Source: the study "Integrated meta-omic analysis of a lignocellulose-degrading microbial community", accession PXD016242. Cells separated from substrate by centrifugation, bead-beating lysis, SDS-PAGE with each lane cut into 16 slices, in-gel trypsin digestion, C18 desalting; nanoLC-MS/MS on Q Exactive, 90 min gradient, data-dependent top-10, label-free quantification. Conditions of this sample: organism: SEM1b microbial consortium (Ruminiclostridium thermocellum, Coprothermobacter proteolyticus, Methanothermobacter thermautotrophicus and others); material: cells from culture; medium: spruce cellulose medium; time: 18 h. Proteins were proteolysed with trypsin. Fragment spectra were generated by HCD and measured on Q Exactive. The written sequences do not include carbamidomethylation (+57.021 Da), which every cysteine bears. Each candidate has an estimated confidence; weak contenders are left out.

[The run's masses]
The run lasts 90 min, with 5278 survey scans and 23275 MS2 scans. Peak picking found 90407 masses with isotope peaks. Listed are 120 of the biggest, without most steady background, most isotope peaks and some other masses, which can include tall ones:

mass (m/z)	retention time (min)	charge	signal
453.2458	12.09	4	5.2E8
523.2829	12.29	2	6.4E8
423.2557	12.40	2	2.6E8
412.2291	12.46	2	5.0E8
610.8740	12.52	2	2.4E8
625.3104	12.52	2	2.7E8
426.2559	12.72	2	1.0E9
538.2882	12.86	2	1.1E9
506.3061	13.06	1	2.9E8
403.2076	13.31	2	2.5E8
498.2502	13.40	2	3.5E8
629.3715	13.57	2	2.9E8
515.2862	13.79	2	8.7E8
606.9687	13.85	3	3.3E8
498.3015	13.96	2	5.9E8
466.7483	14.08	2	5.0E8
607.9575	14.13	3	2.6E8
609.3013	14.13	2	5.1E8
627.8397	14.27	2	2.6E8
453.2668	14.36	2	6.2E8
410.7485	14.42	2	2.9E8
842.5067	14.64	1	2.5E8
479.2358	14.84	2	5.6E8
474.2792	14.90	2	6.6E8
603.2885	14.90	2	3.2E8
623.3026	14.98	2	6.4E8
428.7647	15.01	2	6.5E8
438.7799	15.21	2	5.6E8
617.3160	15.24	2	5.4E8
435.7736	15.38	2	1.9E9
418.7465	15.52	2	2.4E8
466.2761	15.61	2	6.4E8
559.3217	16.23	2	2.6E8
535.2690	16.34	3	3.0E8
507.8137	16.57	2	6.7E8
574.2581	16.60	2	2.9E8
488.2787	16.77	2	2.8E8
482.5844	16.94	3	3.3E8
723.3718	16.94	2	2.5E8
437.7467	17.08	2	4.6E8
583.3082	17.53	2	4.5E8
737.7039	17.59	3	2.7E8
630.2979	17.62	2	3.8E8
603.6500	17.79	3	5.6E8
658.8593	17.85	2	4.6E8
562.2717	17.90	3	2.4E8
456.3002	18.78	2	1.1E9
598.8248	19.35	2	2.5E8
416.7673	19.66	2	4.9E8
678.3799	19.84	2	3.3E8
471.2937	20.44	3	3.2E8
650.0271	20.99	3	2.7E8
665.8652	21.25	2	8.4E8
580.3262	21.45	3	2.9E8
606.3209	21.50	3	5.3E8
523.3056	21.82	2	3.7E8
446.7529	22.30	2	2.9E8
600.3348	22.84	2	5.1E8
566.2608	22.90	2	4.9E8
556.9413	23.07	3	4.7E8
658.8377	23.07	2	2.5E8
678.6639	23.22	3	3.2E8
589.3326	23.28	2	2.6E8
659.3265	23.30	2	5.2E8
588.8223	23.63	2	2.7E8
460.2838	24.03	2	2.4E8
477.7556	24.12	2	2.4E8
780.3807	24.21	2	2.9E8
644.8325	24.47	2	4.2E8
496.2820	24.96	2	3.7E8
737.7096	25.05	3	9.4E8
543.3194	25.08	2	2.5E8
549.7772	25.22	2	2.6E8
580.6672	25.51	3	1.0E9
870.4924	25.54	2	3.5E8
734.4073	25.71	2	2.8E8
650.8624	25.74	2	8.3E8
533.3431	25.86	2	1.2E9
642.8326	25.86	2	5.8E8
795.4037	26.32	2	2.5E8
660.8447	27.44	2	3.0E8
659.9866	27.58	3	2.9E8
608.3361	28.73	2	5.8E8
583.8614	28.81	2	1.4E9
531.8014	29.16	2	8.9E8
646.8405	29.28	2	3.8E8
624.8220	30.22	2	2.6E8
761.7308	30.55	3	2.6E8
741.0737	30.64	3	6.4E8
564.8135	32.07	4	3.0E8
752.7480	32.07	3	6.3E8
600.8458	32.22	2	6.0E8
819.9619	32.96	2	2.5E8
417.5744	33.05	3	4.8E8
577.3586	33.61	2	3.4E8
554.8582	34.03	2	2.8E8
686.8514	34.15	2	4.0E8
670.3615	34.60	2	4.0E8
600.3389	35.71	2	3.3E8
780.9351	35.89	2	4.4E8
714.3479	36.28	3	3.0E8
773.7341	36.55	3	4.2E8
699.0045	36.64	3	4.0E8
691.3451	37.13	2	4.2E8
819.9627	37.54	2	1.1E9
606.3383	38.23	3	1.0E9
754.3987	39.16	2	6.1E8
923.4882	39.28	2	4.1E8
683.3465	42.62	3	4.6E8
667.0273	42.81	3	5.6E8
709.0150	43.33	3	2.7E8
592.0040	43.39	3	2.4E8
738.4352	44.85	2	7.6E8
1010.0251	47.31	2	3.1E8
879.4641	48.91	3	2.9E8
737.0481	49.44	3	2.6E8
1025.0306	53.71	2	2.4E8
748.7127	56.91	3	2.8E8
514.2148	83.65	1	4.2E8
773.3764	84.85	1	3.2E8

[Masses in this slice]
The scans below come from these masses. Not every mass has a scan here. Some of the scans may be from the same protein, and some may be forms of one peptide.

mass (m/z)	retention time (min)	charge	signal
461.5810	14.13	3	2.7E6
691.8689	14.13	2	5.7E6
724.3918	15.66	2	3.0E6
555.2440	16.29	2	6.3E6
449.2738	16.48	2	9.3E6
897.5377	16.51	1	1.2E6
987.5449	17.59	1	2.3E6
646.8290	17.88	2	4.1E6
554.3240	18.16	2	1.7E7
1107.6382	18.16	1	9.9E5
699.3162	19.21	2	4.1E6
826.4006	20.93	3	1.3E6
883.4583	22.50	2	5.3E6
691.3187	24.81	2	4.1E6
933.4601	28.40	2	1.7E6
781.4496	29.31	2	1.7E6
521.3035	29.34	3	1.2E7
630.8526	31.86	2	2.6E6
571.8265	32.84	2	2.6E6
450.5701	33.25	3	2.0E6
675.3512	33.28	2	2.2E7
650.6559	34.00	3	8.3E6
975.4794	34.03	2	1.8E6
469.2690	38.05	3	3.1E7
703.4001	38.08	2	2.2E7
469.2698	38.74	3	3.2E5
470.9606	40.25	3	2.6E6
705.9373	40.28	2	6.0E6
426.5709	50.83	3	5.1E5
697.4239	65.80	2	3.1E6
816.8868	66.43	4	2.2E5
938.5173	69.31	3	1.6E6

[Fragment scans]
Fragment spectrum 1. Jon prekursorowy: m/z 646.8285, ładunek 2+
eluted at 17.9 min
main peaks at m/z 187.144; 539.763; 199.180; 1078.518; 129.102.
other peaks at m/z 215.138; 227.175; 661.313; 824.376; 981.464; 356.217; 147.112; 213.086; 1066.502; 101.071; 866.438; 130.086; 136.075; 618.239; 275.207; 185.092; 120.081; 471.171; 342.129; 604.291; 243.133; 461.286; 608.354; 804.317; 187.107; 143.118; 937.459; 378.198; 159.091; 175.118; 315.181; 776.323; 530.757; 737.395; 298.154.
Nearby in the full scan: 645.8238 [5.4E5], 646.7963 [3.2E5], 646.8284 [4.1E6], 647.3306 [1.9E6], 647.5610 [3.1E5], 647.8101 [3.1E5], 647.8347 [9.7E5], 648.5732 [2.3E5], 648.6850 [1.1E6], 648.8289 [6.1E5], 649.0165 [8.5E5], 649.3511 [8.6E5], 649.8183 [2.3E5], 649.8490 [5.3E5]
Possible sequences:
1) TLPDEEFWKK 99%
Annotation: Imm-F at 120.081, y1-H2O at 129.102, y1-NH3 at 130.086, y1 at 147.112, Imm-W at 159.091, PD-CO internal at 185.092, a2 at 187.144, PD internal at 213.086, b2 at 215.138, y2 at 275.207, WK internal at 315.181, PDE internal at 342.129, y3 at 461.286, PDEE internal at 471.171, y8-H2O++ at 530.757, y8++ at 539.763, y4 at 608.354, PDEEF internal at 618.239, y5 at 737.395, PDEEFW internal at 804.317, y6 at 866.438, y7 at 981.464, y8 at 1078.518

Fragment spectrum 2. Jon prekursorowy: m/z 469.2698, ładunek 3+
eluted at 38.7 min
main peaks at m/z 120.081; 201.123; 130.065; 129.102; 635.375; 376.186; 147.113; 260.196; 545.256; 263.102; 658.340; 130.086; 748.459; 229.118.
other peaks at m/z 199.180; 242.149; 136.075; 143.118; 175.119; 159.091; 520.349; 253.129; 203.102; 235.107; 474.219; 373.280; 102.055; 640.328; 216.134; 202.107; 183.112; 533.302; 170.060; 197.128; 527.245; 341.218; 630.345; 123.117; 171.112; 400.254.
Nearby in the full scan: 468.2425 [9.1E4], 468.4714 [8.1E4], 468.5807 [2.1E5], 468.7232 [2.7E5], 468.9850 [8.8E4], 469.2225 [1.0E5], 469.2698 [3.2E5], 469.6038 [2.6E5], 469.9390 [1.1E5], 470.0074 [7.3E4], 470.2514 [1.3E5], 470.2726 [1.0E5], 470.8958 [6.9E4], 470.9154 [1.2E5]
Possible sequences:
1) KTEDALIDFLLK 99%
Annotation: Imm-E at 102.055, Imm-F at 120.081, y1-H2O at 129.102, y1-NH3 at 130.086, y1 at 147.113, ID-CO internal at 201.123, ID internal at 229.118, DF-CO internal at 235.107, y2 at 260.196, DF internal at 263.102, y3 at 373.280, IDF internal at 376.186, b4 at 474.219, y4 at 520.349, b5-H2O at 527.245, b5 at 545.256, b11++ at 630.345, y5 at 635.375, b6-H2O at 640.328, b6 at 658.340, y6 at 748.459

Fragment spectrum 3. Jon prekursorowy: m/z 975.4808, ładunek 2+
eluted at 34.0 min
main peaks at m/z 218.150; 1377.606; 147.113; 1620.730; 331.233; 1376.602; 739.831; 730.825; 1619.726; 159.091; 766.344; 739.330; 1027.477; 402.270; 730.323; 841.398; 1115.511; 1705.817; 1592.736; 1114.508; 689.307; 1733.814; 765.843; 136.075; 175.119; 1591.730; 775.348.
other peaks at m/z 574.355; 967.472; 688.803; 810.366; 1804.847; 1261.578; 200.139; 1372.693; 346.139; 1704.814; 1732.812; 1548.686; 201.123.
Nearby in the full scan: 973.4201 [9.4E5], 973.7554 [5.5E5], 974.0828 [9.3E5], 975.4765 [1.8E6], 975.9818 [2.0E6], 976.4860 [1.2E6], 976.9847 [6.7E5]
Possible sequences:
1) RPGYYGFWSFDTAALAK 99%
Annotation: Imm-Y at 136.075, y1 at 147.113, Imm-W at 159.091, y2-H2O at 200.139, y2-NH3 at 201.123, y2 at 218.150, y3 at 331.233, y4 at 402.270, y6 at 574.355, b11++ at 688.803, b11++ isotope at 689.307, b12-H2O++ at 730.323, b12-H2O++ isotope at 730.825, b12++ at 739.330, b12++ isotope at 739.831, b13-H2O++ at 765.843, b13-H2O++ isotope at 766.344, b14++ at 810.366, b7 at 841.398, b8 at 1027.477, b9 at 1114.508, b9 isotope at 1115.511, b10 at 1261.578, b11 at 1376.602, b11 isotope at 1377.606, b13 at 1548.686, a14 at 1591.730, a14 isotope at 1592.736, b14 at 1619.726, b14 isotope at 1620.730, a15 at 1704.814, a15 isotope at 1705.817, b15 at 1732.812, b15 isotope at 1733.814

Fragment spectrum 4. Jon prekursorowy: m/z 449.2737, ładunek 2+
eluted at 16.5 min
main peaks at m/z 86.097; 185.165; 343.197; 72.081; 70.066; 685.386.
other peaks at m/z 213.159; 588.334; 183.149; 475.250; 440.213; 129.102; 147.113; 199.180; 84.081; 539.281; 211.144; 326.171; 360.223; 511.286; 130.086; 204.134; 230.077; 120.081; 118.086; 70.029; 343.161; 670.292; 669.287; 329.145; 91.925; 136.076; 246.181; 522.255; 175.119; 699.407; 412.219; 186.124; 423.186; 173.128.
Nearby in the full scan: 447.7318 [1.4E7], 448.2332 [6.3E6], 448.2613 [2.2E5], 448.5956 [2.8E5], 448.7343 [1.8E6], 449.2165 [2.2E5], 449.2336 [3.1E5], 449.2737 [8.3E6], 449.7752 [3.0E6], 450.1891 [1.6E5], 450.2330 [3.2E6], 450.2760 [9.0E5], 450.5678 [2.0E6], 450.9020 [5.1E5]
Possible sequences:
1) VLPLDNVK 99%
Annotation: Imm-P at 70.066, Imm-V at 72.081, Imm-K-NH3 at 84.081, Imm-L/I at 86.097, y1-H2O at 129.102, y1-NH3 at 130.086, y1 at 147.113, LP-CO internal at 183.149, a2 at 185.165, LP internal at 211.144, b2 at 213.159, DN internal at 230.077, y2 at 246.181, PLD internal at 326.171, DNV internal at 329.145, LDN internal at 343.161, y6++ at 343.197, y3 at 360.223, PLDN internal at 440.213, y4 at 475.250, PLDNV internal at 539.281, y5 at 588.334, y6 at 685.386

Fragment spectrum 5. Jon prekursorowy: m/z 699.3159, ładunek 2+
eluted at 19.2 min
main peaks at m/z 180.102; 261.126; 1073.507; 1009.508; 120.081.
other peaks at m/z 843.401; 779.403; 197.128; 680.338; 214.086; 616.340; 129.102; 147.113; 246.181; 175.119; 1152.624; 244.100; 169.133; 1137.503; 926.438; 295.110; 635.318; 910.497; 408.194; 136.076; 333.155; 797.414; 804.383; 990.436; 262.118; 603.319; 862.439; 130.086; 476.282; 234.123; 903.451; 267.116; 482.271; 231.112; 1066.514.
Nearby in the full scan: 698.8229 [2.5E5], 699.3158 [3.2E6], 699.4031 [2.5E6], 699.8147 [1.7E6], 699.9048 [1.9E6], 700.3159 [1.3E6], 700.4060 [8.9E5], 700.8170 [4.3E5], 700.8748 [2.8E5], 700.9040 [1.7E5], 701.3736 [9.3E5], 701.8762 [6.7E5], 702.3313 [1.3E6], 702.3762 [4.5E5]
Possible sequences:
1) LMFM[Dioxidation]YGM[Oxidation]STLR 35%
2) LM[Dioxidation]FMYGM[Oxidation]STLR 5%
Annotation (first sequence): Imm-F at 120.081, Imm-Y at 136.076, y1 at 175.119, y4 at 476.282, y6-CH4SO at 616.340, y6 at 680.338, y7-CH4SO at 779.403, y7 at 843.401

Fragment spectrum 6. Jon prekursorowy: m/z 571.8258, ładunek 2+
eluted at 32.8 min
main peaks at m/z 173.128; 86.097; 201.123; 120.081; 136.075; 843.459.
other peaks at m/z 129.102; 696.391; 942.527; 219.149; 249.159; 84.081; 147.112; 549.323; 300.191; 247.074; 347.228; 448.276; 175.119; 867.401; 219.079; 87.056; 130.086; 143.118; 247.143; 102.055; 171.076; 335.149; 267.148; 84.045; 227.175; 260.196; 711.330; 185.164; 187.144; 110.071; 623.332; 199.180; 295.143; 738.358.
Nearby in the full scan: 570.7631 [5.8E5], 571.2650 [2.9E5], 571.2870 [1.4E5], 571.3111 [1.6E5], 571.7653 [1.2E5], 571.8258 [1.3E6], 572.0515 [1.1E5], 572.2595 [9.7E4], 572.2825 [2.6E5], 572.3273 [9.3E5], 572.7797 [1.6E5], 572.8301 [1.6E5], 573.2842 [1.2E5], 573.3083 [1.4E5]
Possible sequences:
1) SLVFFTTSLK 99%
Annotation: Imm-K-NH3 at 84.081, Imm-L/I at 86.097, Imm-F at 120.081, y1-H2O at 129.102, y1-NH3 at 130.086, y1 at 147.112, a2 at 173.128, b2 at 201.123, VF-CO internal at 219.149, VF internal at 247.143, y2 at 260.196, FF-CO internal at 267.148, FF internal at 295.143, b3 at 300.191, y3 at 347.228, y4 at 448.276, y5 at 549.323, y6 at 696.391, y7 at 843.459, y8 at 942.527

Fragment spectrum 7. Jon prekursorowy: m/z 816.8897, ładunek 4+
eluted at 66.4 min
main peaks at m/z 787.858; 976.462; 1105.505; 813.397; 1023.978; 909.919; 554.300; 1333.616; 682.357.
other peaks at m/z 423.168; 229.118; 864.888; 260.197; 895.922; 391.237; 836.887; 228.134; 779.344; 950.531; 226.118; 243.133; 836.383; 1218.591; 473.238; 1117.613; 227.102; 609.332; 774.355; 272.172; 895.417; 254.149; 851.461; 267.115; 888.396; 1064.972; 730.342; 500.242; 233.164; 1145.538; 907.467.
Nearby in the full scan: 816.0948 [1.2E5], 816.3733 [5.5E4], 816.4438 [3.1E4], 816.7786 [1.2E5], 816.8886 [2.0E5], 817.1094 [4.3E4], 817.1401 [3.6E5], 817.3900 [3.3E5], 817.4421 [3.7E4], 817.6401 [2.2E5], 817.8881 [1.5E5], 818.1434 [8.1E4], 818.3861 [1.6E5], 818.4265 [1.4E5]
Possible sequences: not identified

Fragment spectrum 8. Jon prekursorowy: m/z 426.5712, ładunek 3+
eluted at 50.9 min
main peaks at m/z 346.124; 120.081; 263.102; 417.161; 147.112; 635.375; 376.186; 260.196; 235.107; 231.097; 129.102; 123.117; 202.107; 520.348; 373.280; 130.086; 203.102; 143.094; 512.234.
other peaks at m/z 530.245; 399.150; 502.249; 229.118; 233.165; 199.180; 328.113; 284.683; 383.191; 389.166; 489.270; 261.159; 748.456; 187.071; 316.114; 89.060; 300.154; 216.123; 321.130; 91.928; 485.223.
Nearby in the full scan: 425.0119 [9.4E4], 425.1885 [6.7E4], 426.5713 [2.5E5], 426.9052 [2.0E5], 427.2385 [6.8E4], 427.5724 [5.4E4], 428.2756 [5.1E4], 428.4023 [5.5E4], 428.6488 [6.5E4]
Compared with scan 2, the neutral mass is about 128.10 Da lighter. The peaks in common include that scan's y1, y2, y3, y4, y5 and y6. Shifted by that mass: scan 2's b4 to 346.124 (b3 here), b5 to 417.161 (b4 here), b6 to 530.245 (b5 here).
Possible sequences:
1) TEDALIDFLLK 99%
Annotation: Imm-F at 120.081, y1-H2O at 129.102, y1-NH3 at 130.086, y1 at 147.112, DA internal at 187.071, a2 at 203.102, ID internal at 229.118, b2 at 231.097, FL-CO internal at 233.165, DF-CO internal at 235.107, y2 at 260.196, FL internal at 261.159, DF internal at 263.102, DAL internal at 300.154, EDA internal at 316.114, b3-H2O at 328.113, b3 at 346.124, y3 at 373.280, IDF internal at 376.186, a4 at 389.166, b4-H2O at 399.150, b4 at 417.161, LIDF internal at 489.270, a5 at 502.249, b5-H2O at 512.234, y4 at 520.348, b5 at 530.245, y5 at 635.375, y6 at 748.456

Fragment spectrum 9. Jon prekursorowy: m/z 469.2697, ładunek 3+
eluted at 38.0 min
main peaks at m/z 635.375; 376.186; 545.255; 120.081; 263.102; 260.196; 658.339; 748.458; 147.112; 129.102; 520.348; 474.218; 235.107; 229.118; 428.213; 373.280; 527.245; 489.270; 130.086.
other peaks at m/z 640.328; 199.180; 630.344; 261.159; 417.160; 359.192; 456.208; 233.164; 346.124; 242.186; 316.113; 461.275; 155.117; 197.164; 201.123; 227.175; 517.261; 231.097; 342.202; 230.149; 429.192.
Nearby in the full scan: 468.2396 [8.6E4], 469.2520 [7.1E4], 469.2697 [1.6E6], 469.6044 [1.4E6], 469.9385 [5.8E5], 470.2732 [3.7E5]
The same precursor as scan 2. Recurring here: that scan's b6, b11++, y1, y2, y3, y4, y5 and y6.
Possible sequences:
1) KTEDALIDFLLK 99%
Annotation: Imm-F at 120.081, y1-H2O at 129.102, y1-NH3 at 130.086, y1 at 147.112, LI-CO internal at 199.180, ID-CO internal at 201.123, LI internal at 227.175, ID internal at 229.118, b2 at 230.149, TE internal at 231.097, FL-CO internal at 233.164, DF-CO internal at 235.107, y2-H2O at 242.186, y2 at 260.196, FL internal at 261.159, DF internal at 263.102, EDA internal at 316.113, LID internal at 342.202, TED internal at 346.124, b3 at 359.192, y3 at 373.280, IDF internal at 376.186, TEDA internal at 417.160, b4-H2O at 456.208, b4 at 474.218, LIDF internal at 489.270, b9++ at 517.261, y4 at 520.348, b5-H2O at 527.245, b5 at 545.255, b11++ at 630.344, y5 at 635.375, b6-H2O at 640.328, b6 at 658.339, y6 at 748.458

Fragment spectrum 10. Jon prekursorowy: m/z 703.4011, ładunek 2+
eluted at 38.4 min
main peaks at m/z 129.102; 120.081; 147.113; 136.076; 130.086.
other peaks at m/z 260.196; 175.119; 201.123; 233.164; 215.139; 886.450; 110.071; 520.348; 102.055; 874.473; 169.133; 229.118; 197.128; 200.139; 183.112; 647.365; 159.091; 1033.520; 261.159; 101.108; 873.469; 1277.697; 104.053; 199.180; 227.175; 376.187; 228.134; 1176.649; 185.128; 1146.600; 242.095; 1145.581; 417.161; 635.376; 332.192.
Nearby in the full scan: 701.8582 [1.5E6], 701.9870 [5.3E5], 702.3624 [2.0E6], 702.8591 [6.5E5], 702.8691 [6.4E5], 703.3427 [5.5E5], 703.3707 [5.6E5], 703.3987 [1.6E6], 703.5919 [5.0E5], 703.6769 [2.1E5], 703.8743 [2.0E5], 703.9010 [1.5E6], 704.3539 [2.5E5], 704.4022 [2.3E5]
The same neutral mass as scan 2, in a different charge state and at about the same time. The peaks in common include that scan's y1, y2, y4 and y5.
Possible sequences:
1) KTEDALIDFLLK 99%
Annotation: a1 at 101.108, Imm-E at 102.055, Imm-F at 120.081, y1-H2O at 129.102, y1-NH3 at 130.086, y1 at 147.113, y2 at 260.196, IDF internal at 376.187, TEDA internal at 417.161, y4 at 520.348, y5 at 635.376, b8 at 886.450, b9 at 1033.520, b10 at 1146.600, y10 at 1176.649, y11 at 1277.697

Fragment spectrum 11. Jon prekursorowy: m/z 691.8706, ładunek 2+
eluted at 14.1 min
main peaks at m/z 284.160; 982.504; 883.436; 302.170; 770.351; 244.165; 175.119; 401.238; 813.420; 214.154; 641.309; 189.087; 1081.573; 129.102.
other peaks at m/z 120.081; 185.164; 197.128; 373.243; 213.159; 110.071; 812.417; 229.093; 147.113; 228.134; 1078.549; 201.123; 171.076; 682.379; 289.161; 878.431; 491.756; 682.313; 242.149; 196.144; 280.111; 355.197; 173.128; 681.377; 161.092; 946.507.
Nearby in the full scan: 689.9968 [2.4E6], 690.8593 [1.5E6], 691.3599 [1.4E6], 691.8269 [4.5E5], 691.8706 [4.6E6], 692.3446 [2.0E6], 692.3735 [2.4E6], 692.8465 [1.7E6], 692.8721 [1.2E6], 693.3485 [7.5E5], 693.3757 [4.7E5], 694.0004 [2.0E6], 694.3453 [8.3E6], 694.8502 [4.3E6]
Possible sequences:
1) TSLVVLENTHNR 99%
Annotation: Imm-H at 110.071, a2 at 161.092, b2-H2O at 171.076, SL-CO internal at 173.128, y1 at 175.119, LV-CO internal at 185.164, b2 at 189.087, SL internal at 201.123, LV internal at 213.159, b3-H2O at 284.160, y2 at 289.161, b3 at 302.170, a4 at 373.243, b4 at 401.238, y8++ at 491.756, y5 at 641.309, y6 at 770.351, y7 at 883.436, y8 at 982.504, y9 at 1081.573

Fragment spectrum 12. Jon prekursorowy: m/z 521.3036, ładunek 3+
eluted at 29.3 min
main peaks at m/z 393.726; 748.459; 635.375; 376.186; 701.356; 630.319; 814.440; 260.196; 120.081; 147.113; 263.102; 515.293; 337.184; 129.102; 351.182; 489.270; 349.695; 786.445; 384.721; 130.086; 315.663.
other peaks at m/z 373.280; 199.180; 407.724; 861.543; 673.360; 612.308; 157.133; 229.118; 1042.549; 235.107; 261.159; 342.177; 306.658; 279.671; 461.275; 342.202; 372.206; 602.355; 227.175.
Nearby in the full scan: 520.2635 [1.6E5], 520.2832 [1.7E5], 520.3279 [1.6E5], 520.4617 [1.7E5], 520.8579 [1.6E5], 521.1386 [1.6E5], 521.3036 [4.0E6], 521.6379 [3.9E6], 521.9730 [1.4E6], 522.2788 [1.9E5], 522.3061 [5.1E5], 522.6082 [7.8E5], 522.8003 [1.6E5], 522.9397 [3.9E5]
Against scan 10, the neutral mass is about 156.10 Da heavier. The peaks in common include scan 10's y1, y2 and y5. Moved by the same mass: that scan's b8 to 1042.549 (b9 here).
Possible sequences:
1) RKTEDALIDFLLK 99%
Annotation: Imm-F at 120.081, y1-H2O at 129.102, y1-NH3 at 130.086, y1 at 147.113, LI-CO internal at 199.180, LI internal at 227.175, ID internal at 229.118, DF-CO internal at 235.107, y2 at 260.196, FL internal at 261.159, DF internal at 263.102, b5-H2O++ at 306.658, b5++ at 315.663, b6-H2O++ at 342.177, LID internal at 342.202, b6++ at 351.182, y3 at 373.280, IDF internal at 376.186, b7++ at 407.724, LIDF internal at 489.270, b4 at 515.293, b5-H2O at 612.308, b5 at 630.319, y5 at 635.375, a6 at 673.360, b6 at 701.356, y6 at 748.459, a7 at 786.445, b7 at 814.440, y7 at 861.543, b9 at 1042.549

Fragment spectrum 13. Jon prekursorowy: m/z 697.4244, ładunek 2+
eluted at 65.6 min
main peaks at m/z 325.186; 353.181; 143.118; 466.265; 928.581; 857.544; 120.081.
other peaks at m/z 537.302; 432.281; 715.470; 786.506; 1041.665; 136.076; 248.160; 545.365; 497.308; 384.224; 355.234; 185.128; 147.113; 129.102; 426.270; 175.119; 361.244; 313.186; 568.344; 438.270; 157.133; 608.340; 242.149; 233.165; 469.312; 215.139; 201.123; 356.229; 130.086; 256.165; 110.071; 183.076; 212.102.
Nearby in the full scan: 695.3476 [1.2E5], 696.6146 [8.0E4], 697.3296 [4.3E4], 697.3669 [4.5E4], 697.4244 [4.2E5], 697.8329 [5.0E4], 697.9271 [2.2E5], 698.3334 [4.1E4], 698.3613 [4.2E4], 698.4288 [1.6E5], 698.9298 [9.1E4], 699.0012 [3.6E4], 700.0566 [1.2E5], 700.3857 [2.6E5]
Possible sequences:
1) [Gln->pyro-Glu]-QAGILAAAGIIALTK 99%
Annotation: y1-H2O at 129.102, y1-NH3 at 130.086, y1 at 147.113, LA-CO internal at 157.133, b2 at 183.076, LA internal at 185.128, a3 at 212.102, LT internal at 215.139, AGI internal at 242.149, y2 at 248.160, LAA internal at 256.165, AAGI internal at 313.186, a4 at 325.186, b4 at 353.181, AGIL internal at 355.234, y3 at 361.244, y4 at 432.281, a5 at 438.270, b5 at 466.265, b6 at 537.302, y5 at 545.365, b7 at 608.340, y7 at 715.470, y8 at 786.506, y9 at 857.544, y10 at 928.581, y11 at 1041.665

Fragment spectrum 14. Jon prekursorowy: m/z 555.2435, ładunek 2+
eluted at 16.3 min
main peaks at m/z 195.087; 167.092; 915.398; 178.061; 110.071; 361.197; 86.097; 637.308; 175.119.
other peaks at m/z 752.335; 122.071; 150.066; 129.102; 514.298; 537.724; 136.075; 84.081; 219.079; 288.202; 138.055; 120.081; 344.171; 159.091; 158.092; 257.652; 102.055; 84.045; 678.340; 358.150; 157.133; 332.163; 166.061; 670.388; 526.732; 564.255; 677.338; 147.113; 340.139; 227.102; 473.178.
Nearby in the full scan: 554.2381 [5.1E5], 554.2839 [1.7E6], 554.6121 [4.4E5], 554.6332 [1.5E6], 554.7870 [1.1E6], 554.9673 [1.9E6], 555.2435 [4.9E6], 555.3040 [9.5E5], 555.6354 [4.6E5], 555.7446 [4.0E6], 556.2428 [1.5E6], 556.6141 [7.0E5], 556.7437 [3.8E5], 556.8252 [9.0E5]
Possible sequences:
1) GHYDFEWR 99%
Annotation: Imm-E-H2O at 84.045, Imm-E at 102.055, Imm-H at 110.071, Imm-F at 120.081, Imm-Y at 136.075, y1-NH3 at 158.092, Imm-W at 159.091, a2 at 167.092, y1 at 175.119, b2 at 195.087, b3-H2O at 340.139, y2-NH3 at 344.171, b3 at 358.150, y2 at 361.197, b4 at 473.178, y7++ at 526.732, y4 at 637.308, y5 at 752.335, y6 at 915.398

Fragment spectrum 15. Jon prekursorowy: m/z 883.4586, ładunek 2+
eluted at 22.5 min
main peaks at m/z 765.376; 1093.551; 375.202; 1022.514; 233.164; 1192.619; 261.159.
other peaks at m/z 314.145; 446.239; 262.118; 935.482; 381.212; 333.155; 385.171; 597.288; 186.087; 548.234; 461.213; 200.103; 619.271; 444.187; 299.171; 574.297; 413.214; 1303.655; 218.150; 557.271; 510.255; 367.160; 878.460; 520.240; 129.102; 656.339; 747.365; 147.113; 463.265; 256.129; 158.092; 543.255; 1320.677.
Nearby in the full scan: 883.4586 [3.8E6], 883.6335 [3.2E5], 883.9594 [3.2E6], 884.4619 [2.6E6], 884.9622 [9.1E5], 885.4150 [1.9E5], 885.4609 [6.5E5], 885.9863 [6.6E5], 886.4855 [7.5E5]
Possible sequences:
1) IFNAQVASGIPASEYAK 99%
Annotation: y1-H2O at 129.102, y1 at 147.113, NA-CO internal at 158.092, NA internal at 186.087, AQ internal at 200.103, y2 at 218.150, a2 at 233.164, PAS internal at 256.129, b2 at 261.159, FN internal at 262.118, AQV internal at 299.171, NAQ internal at 314.145, FNA internal at 333.155, b3 at 375.202, y3 at 381.212, PASE internal at 385.171, NAQV internal at 413.214, b4 at 446.239, FNAQ internal at 461.213, y4 at 510.255, PASEY internal at 548.234, b5-NH3 at 557.271, b5 at 574.297, y5 at 597.288, PASEYA internal at 619.271, b6-NH3 at 656.339, y7-H2O at 747.365, y7 at 765.376, y8 at 878.460, y9 at 935.482, y10 at 1022.514, y11 at 1093.551, y12 at 1192.619, y13-NH3 at 1303.655, y13 at 1320.677

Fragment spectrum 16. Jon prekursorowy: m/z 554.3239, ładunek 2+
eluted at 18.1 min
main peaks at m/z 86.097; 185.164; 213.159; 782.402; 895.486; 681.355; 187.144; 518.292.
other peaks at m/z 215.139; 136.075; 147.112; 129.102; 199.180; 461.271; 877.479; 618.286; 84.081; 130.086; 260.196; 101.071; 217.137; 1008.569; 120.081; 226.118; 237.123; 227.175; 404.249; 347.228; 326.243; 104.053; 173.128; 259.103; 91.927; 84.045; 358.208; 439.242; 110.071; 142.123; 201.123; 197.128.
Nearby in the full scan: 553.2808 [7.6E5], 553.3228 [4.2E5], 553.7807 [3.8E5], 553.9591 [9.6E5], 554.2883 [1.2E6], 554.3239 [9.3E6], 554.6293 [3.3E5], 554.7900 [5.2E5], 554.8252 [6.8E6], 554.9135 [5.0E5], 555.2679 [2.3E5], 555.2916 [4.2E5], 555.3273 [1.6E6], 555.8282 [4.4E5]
Possible sequences:
1) VLLTYGGGSIK 99%
Annotation: Imm-K-NH3 at 84.081, Imm-L/I at 86.097, y1-H2O at 129.102, y1-NH3 at 130.086, Imm-Y at 136.075, y1 at 147.112, SI-CO internal at 173.128, a2 at 185.164, LT-CO internal at 187.144, LT-H2O internal at 197.128, LL-CO internal at 199.180, SI internal at 201.123, b2 at 213.159, LT internal at 215.139, LL internal at 227.175, GGGS internal at 259.103, y2 at 260.196, b3 at 326.243, y3 at 347.228, y4 at 404.249, y9-H2O++ at 439.242, y5 at 461.271, y6 at 518.292, y7 at 681.355, y8 at 782.402, y9-H2O at 877.479, y9 at 895.486, y10 at 1008.569

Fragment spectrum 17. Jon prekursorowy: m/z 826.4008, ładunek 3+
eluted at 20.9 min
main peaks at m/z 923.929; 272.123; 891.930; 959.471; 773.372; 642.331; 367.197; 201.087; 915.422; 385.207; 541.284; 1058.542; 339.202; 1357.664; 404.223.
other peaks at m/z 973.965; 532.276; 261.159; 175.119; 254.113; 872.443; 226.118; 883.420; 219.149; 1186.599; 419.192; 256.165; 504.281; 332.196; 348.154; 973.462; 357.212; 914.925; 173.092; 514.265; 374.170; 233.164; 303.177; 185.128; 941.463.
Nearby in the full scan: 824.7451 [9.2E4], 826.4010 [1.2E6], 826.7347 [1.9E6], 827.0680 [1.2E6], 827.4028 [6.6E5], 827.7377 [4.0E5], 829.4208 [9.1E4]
Possible sequences:
1) EAALFVPSGTM[Oxidation]GNQVSVMTHTQR 99%
Annotation: a2 at 173.092, y1 at 175.119, AL internal at 185.128, b2 at 201.087, LF-CO internal at 233.164, b3-H2O at 254.113, AAL internal at 256.165, LF internal at 261.159, b3 at 272.123, y2 at 303.177, ALF internal at 332.196, a4 at 357.212, b4-H2O at 367.197, b4 at 385.207, y3 at 404.223, a5 at 504.281, b5-H2O at 514.265, b5 at 532.276, y4 at 541.284, y5 at 642.331, y6 at 773.372, b9 at 872.443, y17-CH4SO++ at 891.930, y17-H2O++ at 914.925, y17-NH3++ at 915.422, y17++ at 923.929, y8-H2O at 941.463, y8 at 959.471, y18++ at 973.462, y18++ isotope at 973.965, y9 at 1058.542, y10 at 1186.599, y12 at 1357.664

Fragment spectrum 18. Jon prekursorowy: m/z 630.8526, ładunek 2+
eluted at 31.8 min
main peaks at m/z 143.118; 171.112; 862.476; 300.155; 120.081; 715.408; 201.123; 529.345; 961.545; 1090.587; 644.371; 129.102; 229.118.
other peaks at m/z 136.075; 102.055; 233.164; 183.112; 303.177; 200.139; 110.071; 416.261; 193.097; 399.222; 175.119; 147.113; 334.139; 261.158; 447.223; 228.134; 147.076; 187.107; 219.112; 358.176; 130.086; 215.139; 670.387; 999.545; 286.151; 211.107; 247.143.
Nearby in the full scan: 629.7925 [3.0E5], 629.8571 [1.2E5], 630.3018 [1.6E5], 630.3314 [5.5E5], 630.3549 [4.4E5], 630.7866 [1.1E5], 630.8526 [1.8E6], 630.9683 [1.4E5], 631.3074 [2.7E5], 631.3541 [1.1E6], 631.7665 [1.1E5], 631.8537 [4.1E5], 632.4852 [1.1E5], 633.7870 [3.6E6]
Possible sequences:
1) AVEVFADIIRQ 99%
Annotation: Imm-E at 102.055, Imm-F at 120.081, a2 at 143.118, y1 at 147.076, b2 at 171.112, VE-CO internal at 201.123, VE-H2O internal at 211.107, FA internal at 219.112, VE internal at 229.118, VF internal at 247.143, y2-NH3 at 286.151, b3 at 300.155, y2 at 303.177, FAD internal at 334.139, b4 at 399.222, y3 at 416.261, EVFA internal at 447.223, y4 at 529.345, y5 at 644.371, y6 at 715.408, y7 at 862.476, y8 at 961.545, y9 at 1090.587

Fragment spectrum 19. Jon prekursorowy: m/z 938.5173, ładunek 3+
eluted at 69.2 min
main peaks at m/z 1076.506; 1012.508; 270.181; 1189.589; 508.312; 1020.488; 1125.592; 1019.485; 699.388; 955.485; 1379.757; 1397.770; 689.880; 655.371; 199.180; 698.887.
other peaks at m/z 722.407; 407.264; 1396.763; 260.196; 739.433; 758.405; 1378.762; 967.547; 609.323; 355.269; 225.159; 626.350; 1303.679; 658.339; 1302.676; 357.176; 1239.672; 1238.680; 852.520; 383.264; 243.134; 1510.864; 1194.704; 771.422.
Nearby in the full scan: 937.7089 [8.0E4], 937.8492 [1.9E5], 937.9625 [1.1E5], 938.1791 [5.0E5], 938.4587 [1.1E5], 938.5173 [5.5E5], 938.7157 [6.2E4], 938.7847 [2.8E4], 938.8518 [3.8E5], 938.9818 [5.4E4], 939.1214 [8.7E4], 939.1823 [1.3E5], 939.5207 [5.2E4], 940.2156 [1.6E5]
Possible sequences:
1) IGVIENLIDKVDSLIIGGGMAYTFFK 40%
Annotation: b3 at 270.181, a4 at 355.269, IEN internal at 357.176, b4 at 383.264, b6-NH3 at 609.323, b6 at 626.350, b12++ at 655.371, b13-H2O++ at 689.880, b13++ at 698.887, b13++ isotope at 699.388, b7-NH3 at 722.407, b7 at 739.433, b8 at 852.520, b9 at 967.547, b11 at 1194.704, b13-H2O at 1378.762, b13-H2O isotope at 1379.757, b13 at 1396.763, b13 isotope at 1397.770

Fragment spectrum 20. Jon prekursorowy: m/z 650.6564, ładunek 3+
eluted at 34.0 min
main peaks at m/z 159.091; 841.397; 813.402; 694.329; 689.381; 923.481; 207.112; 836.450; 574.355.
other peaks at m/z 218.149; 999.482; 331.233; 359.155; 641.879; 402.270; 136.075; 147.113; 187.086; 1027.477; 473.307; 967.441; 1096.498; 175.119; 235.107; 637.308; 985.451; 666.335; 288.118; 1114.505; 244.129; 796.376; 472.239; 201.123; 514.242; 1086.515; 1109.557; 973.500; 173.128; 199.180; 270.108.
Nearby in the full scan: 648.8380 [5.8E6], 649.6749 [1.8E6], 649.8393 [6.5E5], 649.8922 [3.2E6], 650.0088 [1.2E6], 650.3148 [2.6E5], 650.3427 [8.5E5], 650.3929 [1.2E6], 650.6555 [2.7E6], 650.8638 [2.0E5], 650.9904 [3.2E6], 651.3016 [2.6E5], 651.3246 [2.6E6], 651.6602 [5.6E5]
Same neutral mass as scan 3, in a different charge state and at about the same time. The peaks in common include that scan's b7, b8, b9, y1, y2, y3, y4 and y6.
Possible sequences:
1) RPGYYGFWSFDTAALAK 99%
Annotation: Imm-Y at 136.075, y1 at 147.113, Imm-W at 159.091, y2-NH3 at 201.123, SF-CO internal at 207.112, y2 at 218.149, SF internal at 235.107, TAA internal at 244.129, DTA-H2O internal at 270.108, DTA internal at 288.118, y3 at 331.233, DTAA internal at 359.155, y4 at 402.270, y5 at 473.307, b8++ at 514.242, y6 at 574.355, b5 at 637.308, a6 at 666.335, y7 at 689.381, b6 at 694.329, a7 at 813.402, y8 at 836.450, b7 at 841.397, y9 at 923.481, a8 at 999.482, b8 at 1027.477, a9 at 1086.515, b9-H2O at 1096.498, y10 at 1109.557, b9 at 1114.505

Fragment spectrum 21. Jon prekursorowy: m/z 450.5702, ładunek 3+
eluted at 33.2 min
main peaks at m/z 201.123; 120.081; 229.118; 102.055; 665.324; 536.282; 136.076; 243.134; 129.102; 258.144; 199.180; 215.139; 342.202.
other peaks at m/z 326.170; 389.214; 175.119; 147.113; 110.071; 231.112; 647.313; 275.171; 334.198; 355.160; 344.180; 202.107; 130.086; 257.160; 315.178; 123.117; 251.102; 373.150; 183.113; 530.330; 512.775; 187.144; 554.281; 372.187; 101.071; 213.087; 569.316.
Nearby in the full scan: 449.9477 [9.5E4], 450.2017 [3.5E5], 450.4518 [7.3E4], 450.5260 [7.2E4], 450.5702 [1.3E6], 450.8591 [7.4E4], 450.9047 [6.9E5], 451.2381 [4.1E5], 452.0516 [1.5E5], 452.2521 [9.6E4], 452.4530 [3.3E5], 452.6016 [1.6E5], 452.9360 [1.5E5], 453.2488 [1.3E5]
Possible sequences:
1) DLIETIEFNQK 99%
Annotation: Imm-Q at 101.071, Imm-E at 102.055, Imm-F at 120.081, y1-H2O at 129.102, y1-NH3 at 130.086, y1 at 147.113, TI-CO internal at 187.144, a2 at 201.123, TI internal at 215.139, b2 at 229.118, IE internal at 243.134, y2-H2O at 257.160, y2-NH3 at 258.144, y2 at 275.171, IET-H2O internal at 326.170, b3 at 342.202, IET internal at 344.180, y3-NH3 at 372.187, y3 at 389.214, y4 at 536.282, b5-H2O at 554.281, y5-H2O at 647.313, y5 at 665.324

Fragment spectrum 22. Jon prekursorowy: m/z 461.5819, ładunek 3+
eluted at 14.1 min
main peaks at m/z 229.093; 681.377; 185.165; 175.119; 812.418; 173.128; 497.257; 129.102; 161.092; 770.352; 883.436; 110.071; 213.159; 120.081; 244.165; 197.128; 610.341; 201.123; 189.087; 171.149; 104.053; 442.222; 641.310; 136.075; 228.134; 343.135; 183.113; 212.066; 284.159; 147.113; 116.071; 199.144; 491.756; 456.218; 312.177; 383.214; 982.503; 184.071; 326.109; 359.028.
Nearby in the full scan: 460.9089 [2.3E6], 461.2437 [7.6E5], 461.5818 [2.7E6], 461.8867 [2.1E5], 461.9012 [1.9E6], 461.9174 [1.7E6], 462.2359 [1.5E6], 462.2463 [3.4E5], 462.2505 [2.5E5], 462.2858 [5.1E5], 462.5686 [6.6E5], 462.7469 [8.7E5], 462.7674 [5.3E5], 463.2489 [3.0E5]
Same neutral mass as scan 11, at another charge and at about the same time. Shared peaks include scan 11's b2, y1, y5, y6, y7, y8 and y8++.
Possible sequences:
1) TSLVVLENTHNR 90%
Annotation: Imm-H at 110.071, a2 at 161.092, y1 at 175.119, b2 at 189.087, b3-H2O at 284.159, y7++ at 442.222, y8++ at 491.756, y5 at 641.310, y6 at 770.352, y7 at 883.436, y8 at 982.503

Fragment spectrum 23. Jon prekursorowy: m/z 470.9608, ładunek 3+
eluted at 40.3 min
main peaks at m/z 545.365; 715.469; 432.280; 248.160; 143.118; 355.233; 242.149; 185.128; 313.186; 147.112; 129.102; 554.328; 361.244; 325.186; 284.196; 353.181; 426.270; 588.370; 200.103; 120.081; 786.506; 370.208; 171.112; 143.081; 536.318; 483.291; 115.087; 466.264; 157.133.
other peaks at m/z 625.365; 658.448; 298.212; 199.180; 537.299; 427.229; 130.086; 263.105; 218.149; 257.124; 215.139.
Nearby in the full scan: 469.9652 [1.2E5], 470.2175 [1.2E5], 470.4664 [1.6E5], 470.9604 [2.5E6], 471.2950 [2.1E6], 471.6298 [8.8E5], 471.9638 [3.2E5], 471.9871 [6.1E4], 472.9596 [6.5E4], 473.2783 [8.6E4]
Compared with scan 13, the neutral mass is about 17.03 Da heavier. Shared peaks include scan 13's y1, y2, y3, y4, y5, y7 and y8. Moved by the same mass: that scan's b2 to 200.103, b4 to 370.208, b5 to 483.291, b6 to 554.328, b7 to 625.365.
Possible sequences:
1) QAGILAAAGIIALTK 99%
Annotation: AA-CO internal at 115.087, y1-H2O at 129.102, y1-NH3 at 130.086, AA internal at 143.081, GI-CO internal at 143.118, y1 at 147.112, LA-CO internal at 157.133, GI internal at 171.112, LA internal at 185.128, b2 at 200.103, LT internal at 215.139, AGI internal at 242.149, y2 at 248.160, b3 at 257.124, GIL internal at 284.196, ILA internal at 298.212, AAGI internal at 313.186, b4-NH3 at 353.181, AGIL internal at 355.233, y3 at 361.244, b4 at 370.208, y4 at 432.280, b5-NH3 at 466.264, b5 at 483.291, b6-H2O at 536.318, b6-NH3 at 537.299, y5 at 545.365, b6 at 554.328, b7 at 625.365, y6 at 658.448, y7 at 715.469, y8 at 786.506

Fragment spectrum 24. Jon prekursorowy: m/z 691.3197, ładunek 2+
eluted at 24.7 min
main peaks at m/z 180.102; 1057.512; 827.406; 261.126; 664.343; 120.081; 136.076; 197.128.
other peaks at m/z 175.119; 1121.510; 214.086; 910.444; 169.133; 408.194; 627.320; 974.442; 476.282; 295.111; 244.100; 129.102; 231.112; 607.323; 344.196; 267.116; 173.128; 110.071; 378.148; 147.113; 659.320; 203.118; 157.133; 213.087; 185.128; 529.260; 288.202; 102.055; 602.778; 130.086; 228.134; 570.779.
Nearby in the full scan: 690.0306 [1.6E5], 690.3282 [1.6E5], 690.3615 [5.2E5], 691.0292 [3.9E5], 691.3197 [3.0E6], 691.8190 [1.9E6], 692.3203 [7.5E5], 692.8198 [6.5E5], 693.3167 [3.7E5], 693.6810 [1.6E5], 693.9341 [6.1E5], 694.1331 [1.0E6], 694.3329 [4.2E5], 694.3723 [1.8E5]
Possible sequences:
1) LM[Oxidation]FM[Oxidation]YGMSTLR 99%
Annotation: Imm-F at 120.081, Imm-Y at 136.076, y1 at 175.119, b2-CH4SO at 197.128, b2 at 261.126, M[Oxidation]F-CO internal at 267.116, y2 at 288.202, M[Oxidation]F internal at 295.111, b3-CH4SO at 344.196, b3 at 408.194, y4 at 476.282, y5 at 607.323, parent-CH4SO++ at 659.320, y6 at 664.343, y7 at 827.406, y8-CH4SO at 910.444, y8 at 974.442, y9-CH4SO at 1057.512, y9 at 1121.510

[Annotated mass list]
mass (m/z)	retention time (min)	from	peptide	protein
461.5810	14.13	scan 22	TSLVVLENTHNR	glyA1
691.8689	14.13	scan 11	TSLVVLENTHNR	glyA1
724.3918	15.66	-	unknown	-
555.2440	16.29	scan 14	GHYDFEWR	DUF1911 domain-containing protein (A3DJ96)
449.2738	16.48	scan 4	VLPLDNVK	glyA1
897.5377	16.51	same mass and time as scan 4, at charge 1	VLPLDNVK	glyA1
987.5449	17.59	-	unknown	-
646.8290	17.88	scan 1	TLPDEEFWKK	DUF1911 domain-containing protein (A3DJ96)
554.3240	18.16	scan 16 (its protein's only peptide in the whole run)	VLLTYGGGSIK	Uncharacterized protein (A0A1H2RCR6) (rests on one peptide)
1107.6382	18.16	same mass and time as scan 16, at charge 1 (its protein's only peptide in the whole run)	VLLTYGGGSIK	Uncharacterized protein (A0A1H2RCR6) (rests on one peptide)
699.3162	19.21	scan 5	LMFM[Dioxidation]YGM[Oxidation]STLR (only a guess)	DUF1911 domain-containing protein (A3DJ96), if the peptide is right
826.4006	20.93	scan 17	EAALFVPSGTM[Oxidation]GNQVSVMTHTQR	glyA1
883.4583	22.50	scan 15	IFNAQVASGIPASEYAK	glyA1
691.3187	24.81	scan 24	LM[Oxidation]FM[Oxidation]YGMSTLR	DUF1911 domain-containing protein (A3DJ96)
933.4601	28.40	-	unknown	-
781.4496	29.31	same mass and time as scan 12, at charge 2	RKTEDALIDFLLK	DUF1911 domain-containing protein (A3DJ96)
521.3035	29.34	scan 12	RKTEDALIDFLLK	DUF1911 domain-containing protein (A3DJ96)
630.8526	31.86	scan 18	AVEVFADIIRQ	glyA1
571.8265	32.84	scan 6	SLVFFTTSLK	Mg2 transporter protein CorA family protein (A3DHI8)
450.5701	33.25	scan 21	DLIETIEFNQK	DUF1911 domain-containing protein (A3DJ96)
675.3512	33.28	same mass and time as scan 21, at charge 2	DLIETIEFNQK	DUF1911 domain-containing protein (A3DJ96)
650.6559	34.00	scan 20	RPGYYGFWSFDTAALAK	DUF1911 domain-containing protein (A3DJ96)
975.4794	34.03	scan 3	RPGYYGFWSFDTAALAK	DUF1911 domain-containing protein (A3DJ96)
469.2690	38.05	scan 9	KTEDALIDFLLK	DUF1911 domain-containing protein (A3DJ96)
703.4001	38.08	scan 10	KTEDALIDFLLK	DUF1911 domain-containing protein (A3DJ96)
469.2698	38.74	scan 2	KTEDALIDFLLK	DUF1911 domain-containing protein (A3DJ96)
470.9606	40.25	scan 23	QAGILAAAGIIALTK	glyA1
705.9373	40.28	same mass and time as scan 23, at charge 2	QAGILAAAGIIALTK	glyA1
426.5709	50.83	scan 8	TEDALIDFLLK	DUF1911 domain-containing protein (A3DJ96)
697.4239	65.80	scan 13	[Gln->pyro-Glu]-QAGILAAAGIIALTK	glyA1
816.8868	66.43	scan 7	unknown	-
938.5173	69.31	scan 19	IGVIENLIDKVDSLIIGGGMAYTFFK (only a guess)	-

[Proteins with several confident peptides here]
- Scans 1, 2, 3, 8, 9, 10, 12, 14, 20, 21 and 24: 8 peptides of DUF1911 domain-containing protein (Cthe_2826, A3DJ96, Acetivibrio thermocellus). These scans cover residues 10-20, 57-67, 130-142, 195-202, 207-223 and 301-310 of its 412 residues. Scan 5 may belong here too.
- Scans 4, 11, 13, 15, 17, 18, 22 and 23: 6 peptides of Serine hydroxymethyltransferase (glyA1, B5Y6Y3, Coprothermobacter proteolyticus). These scans cover residues 55-77, 135-146, 151-158, 178-194, 238-252 and 337-347 of its 347 residues.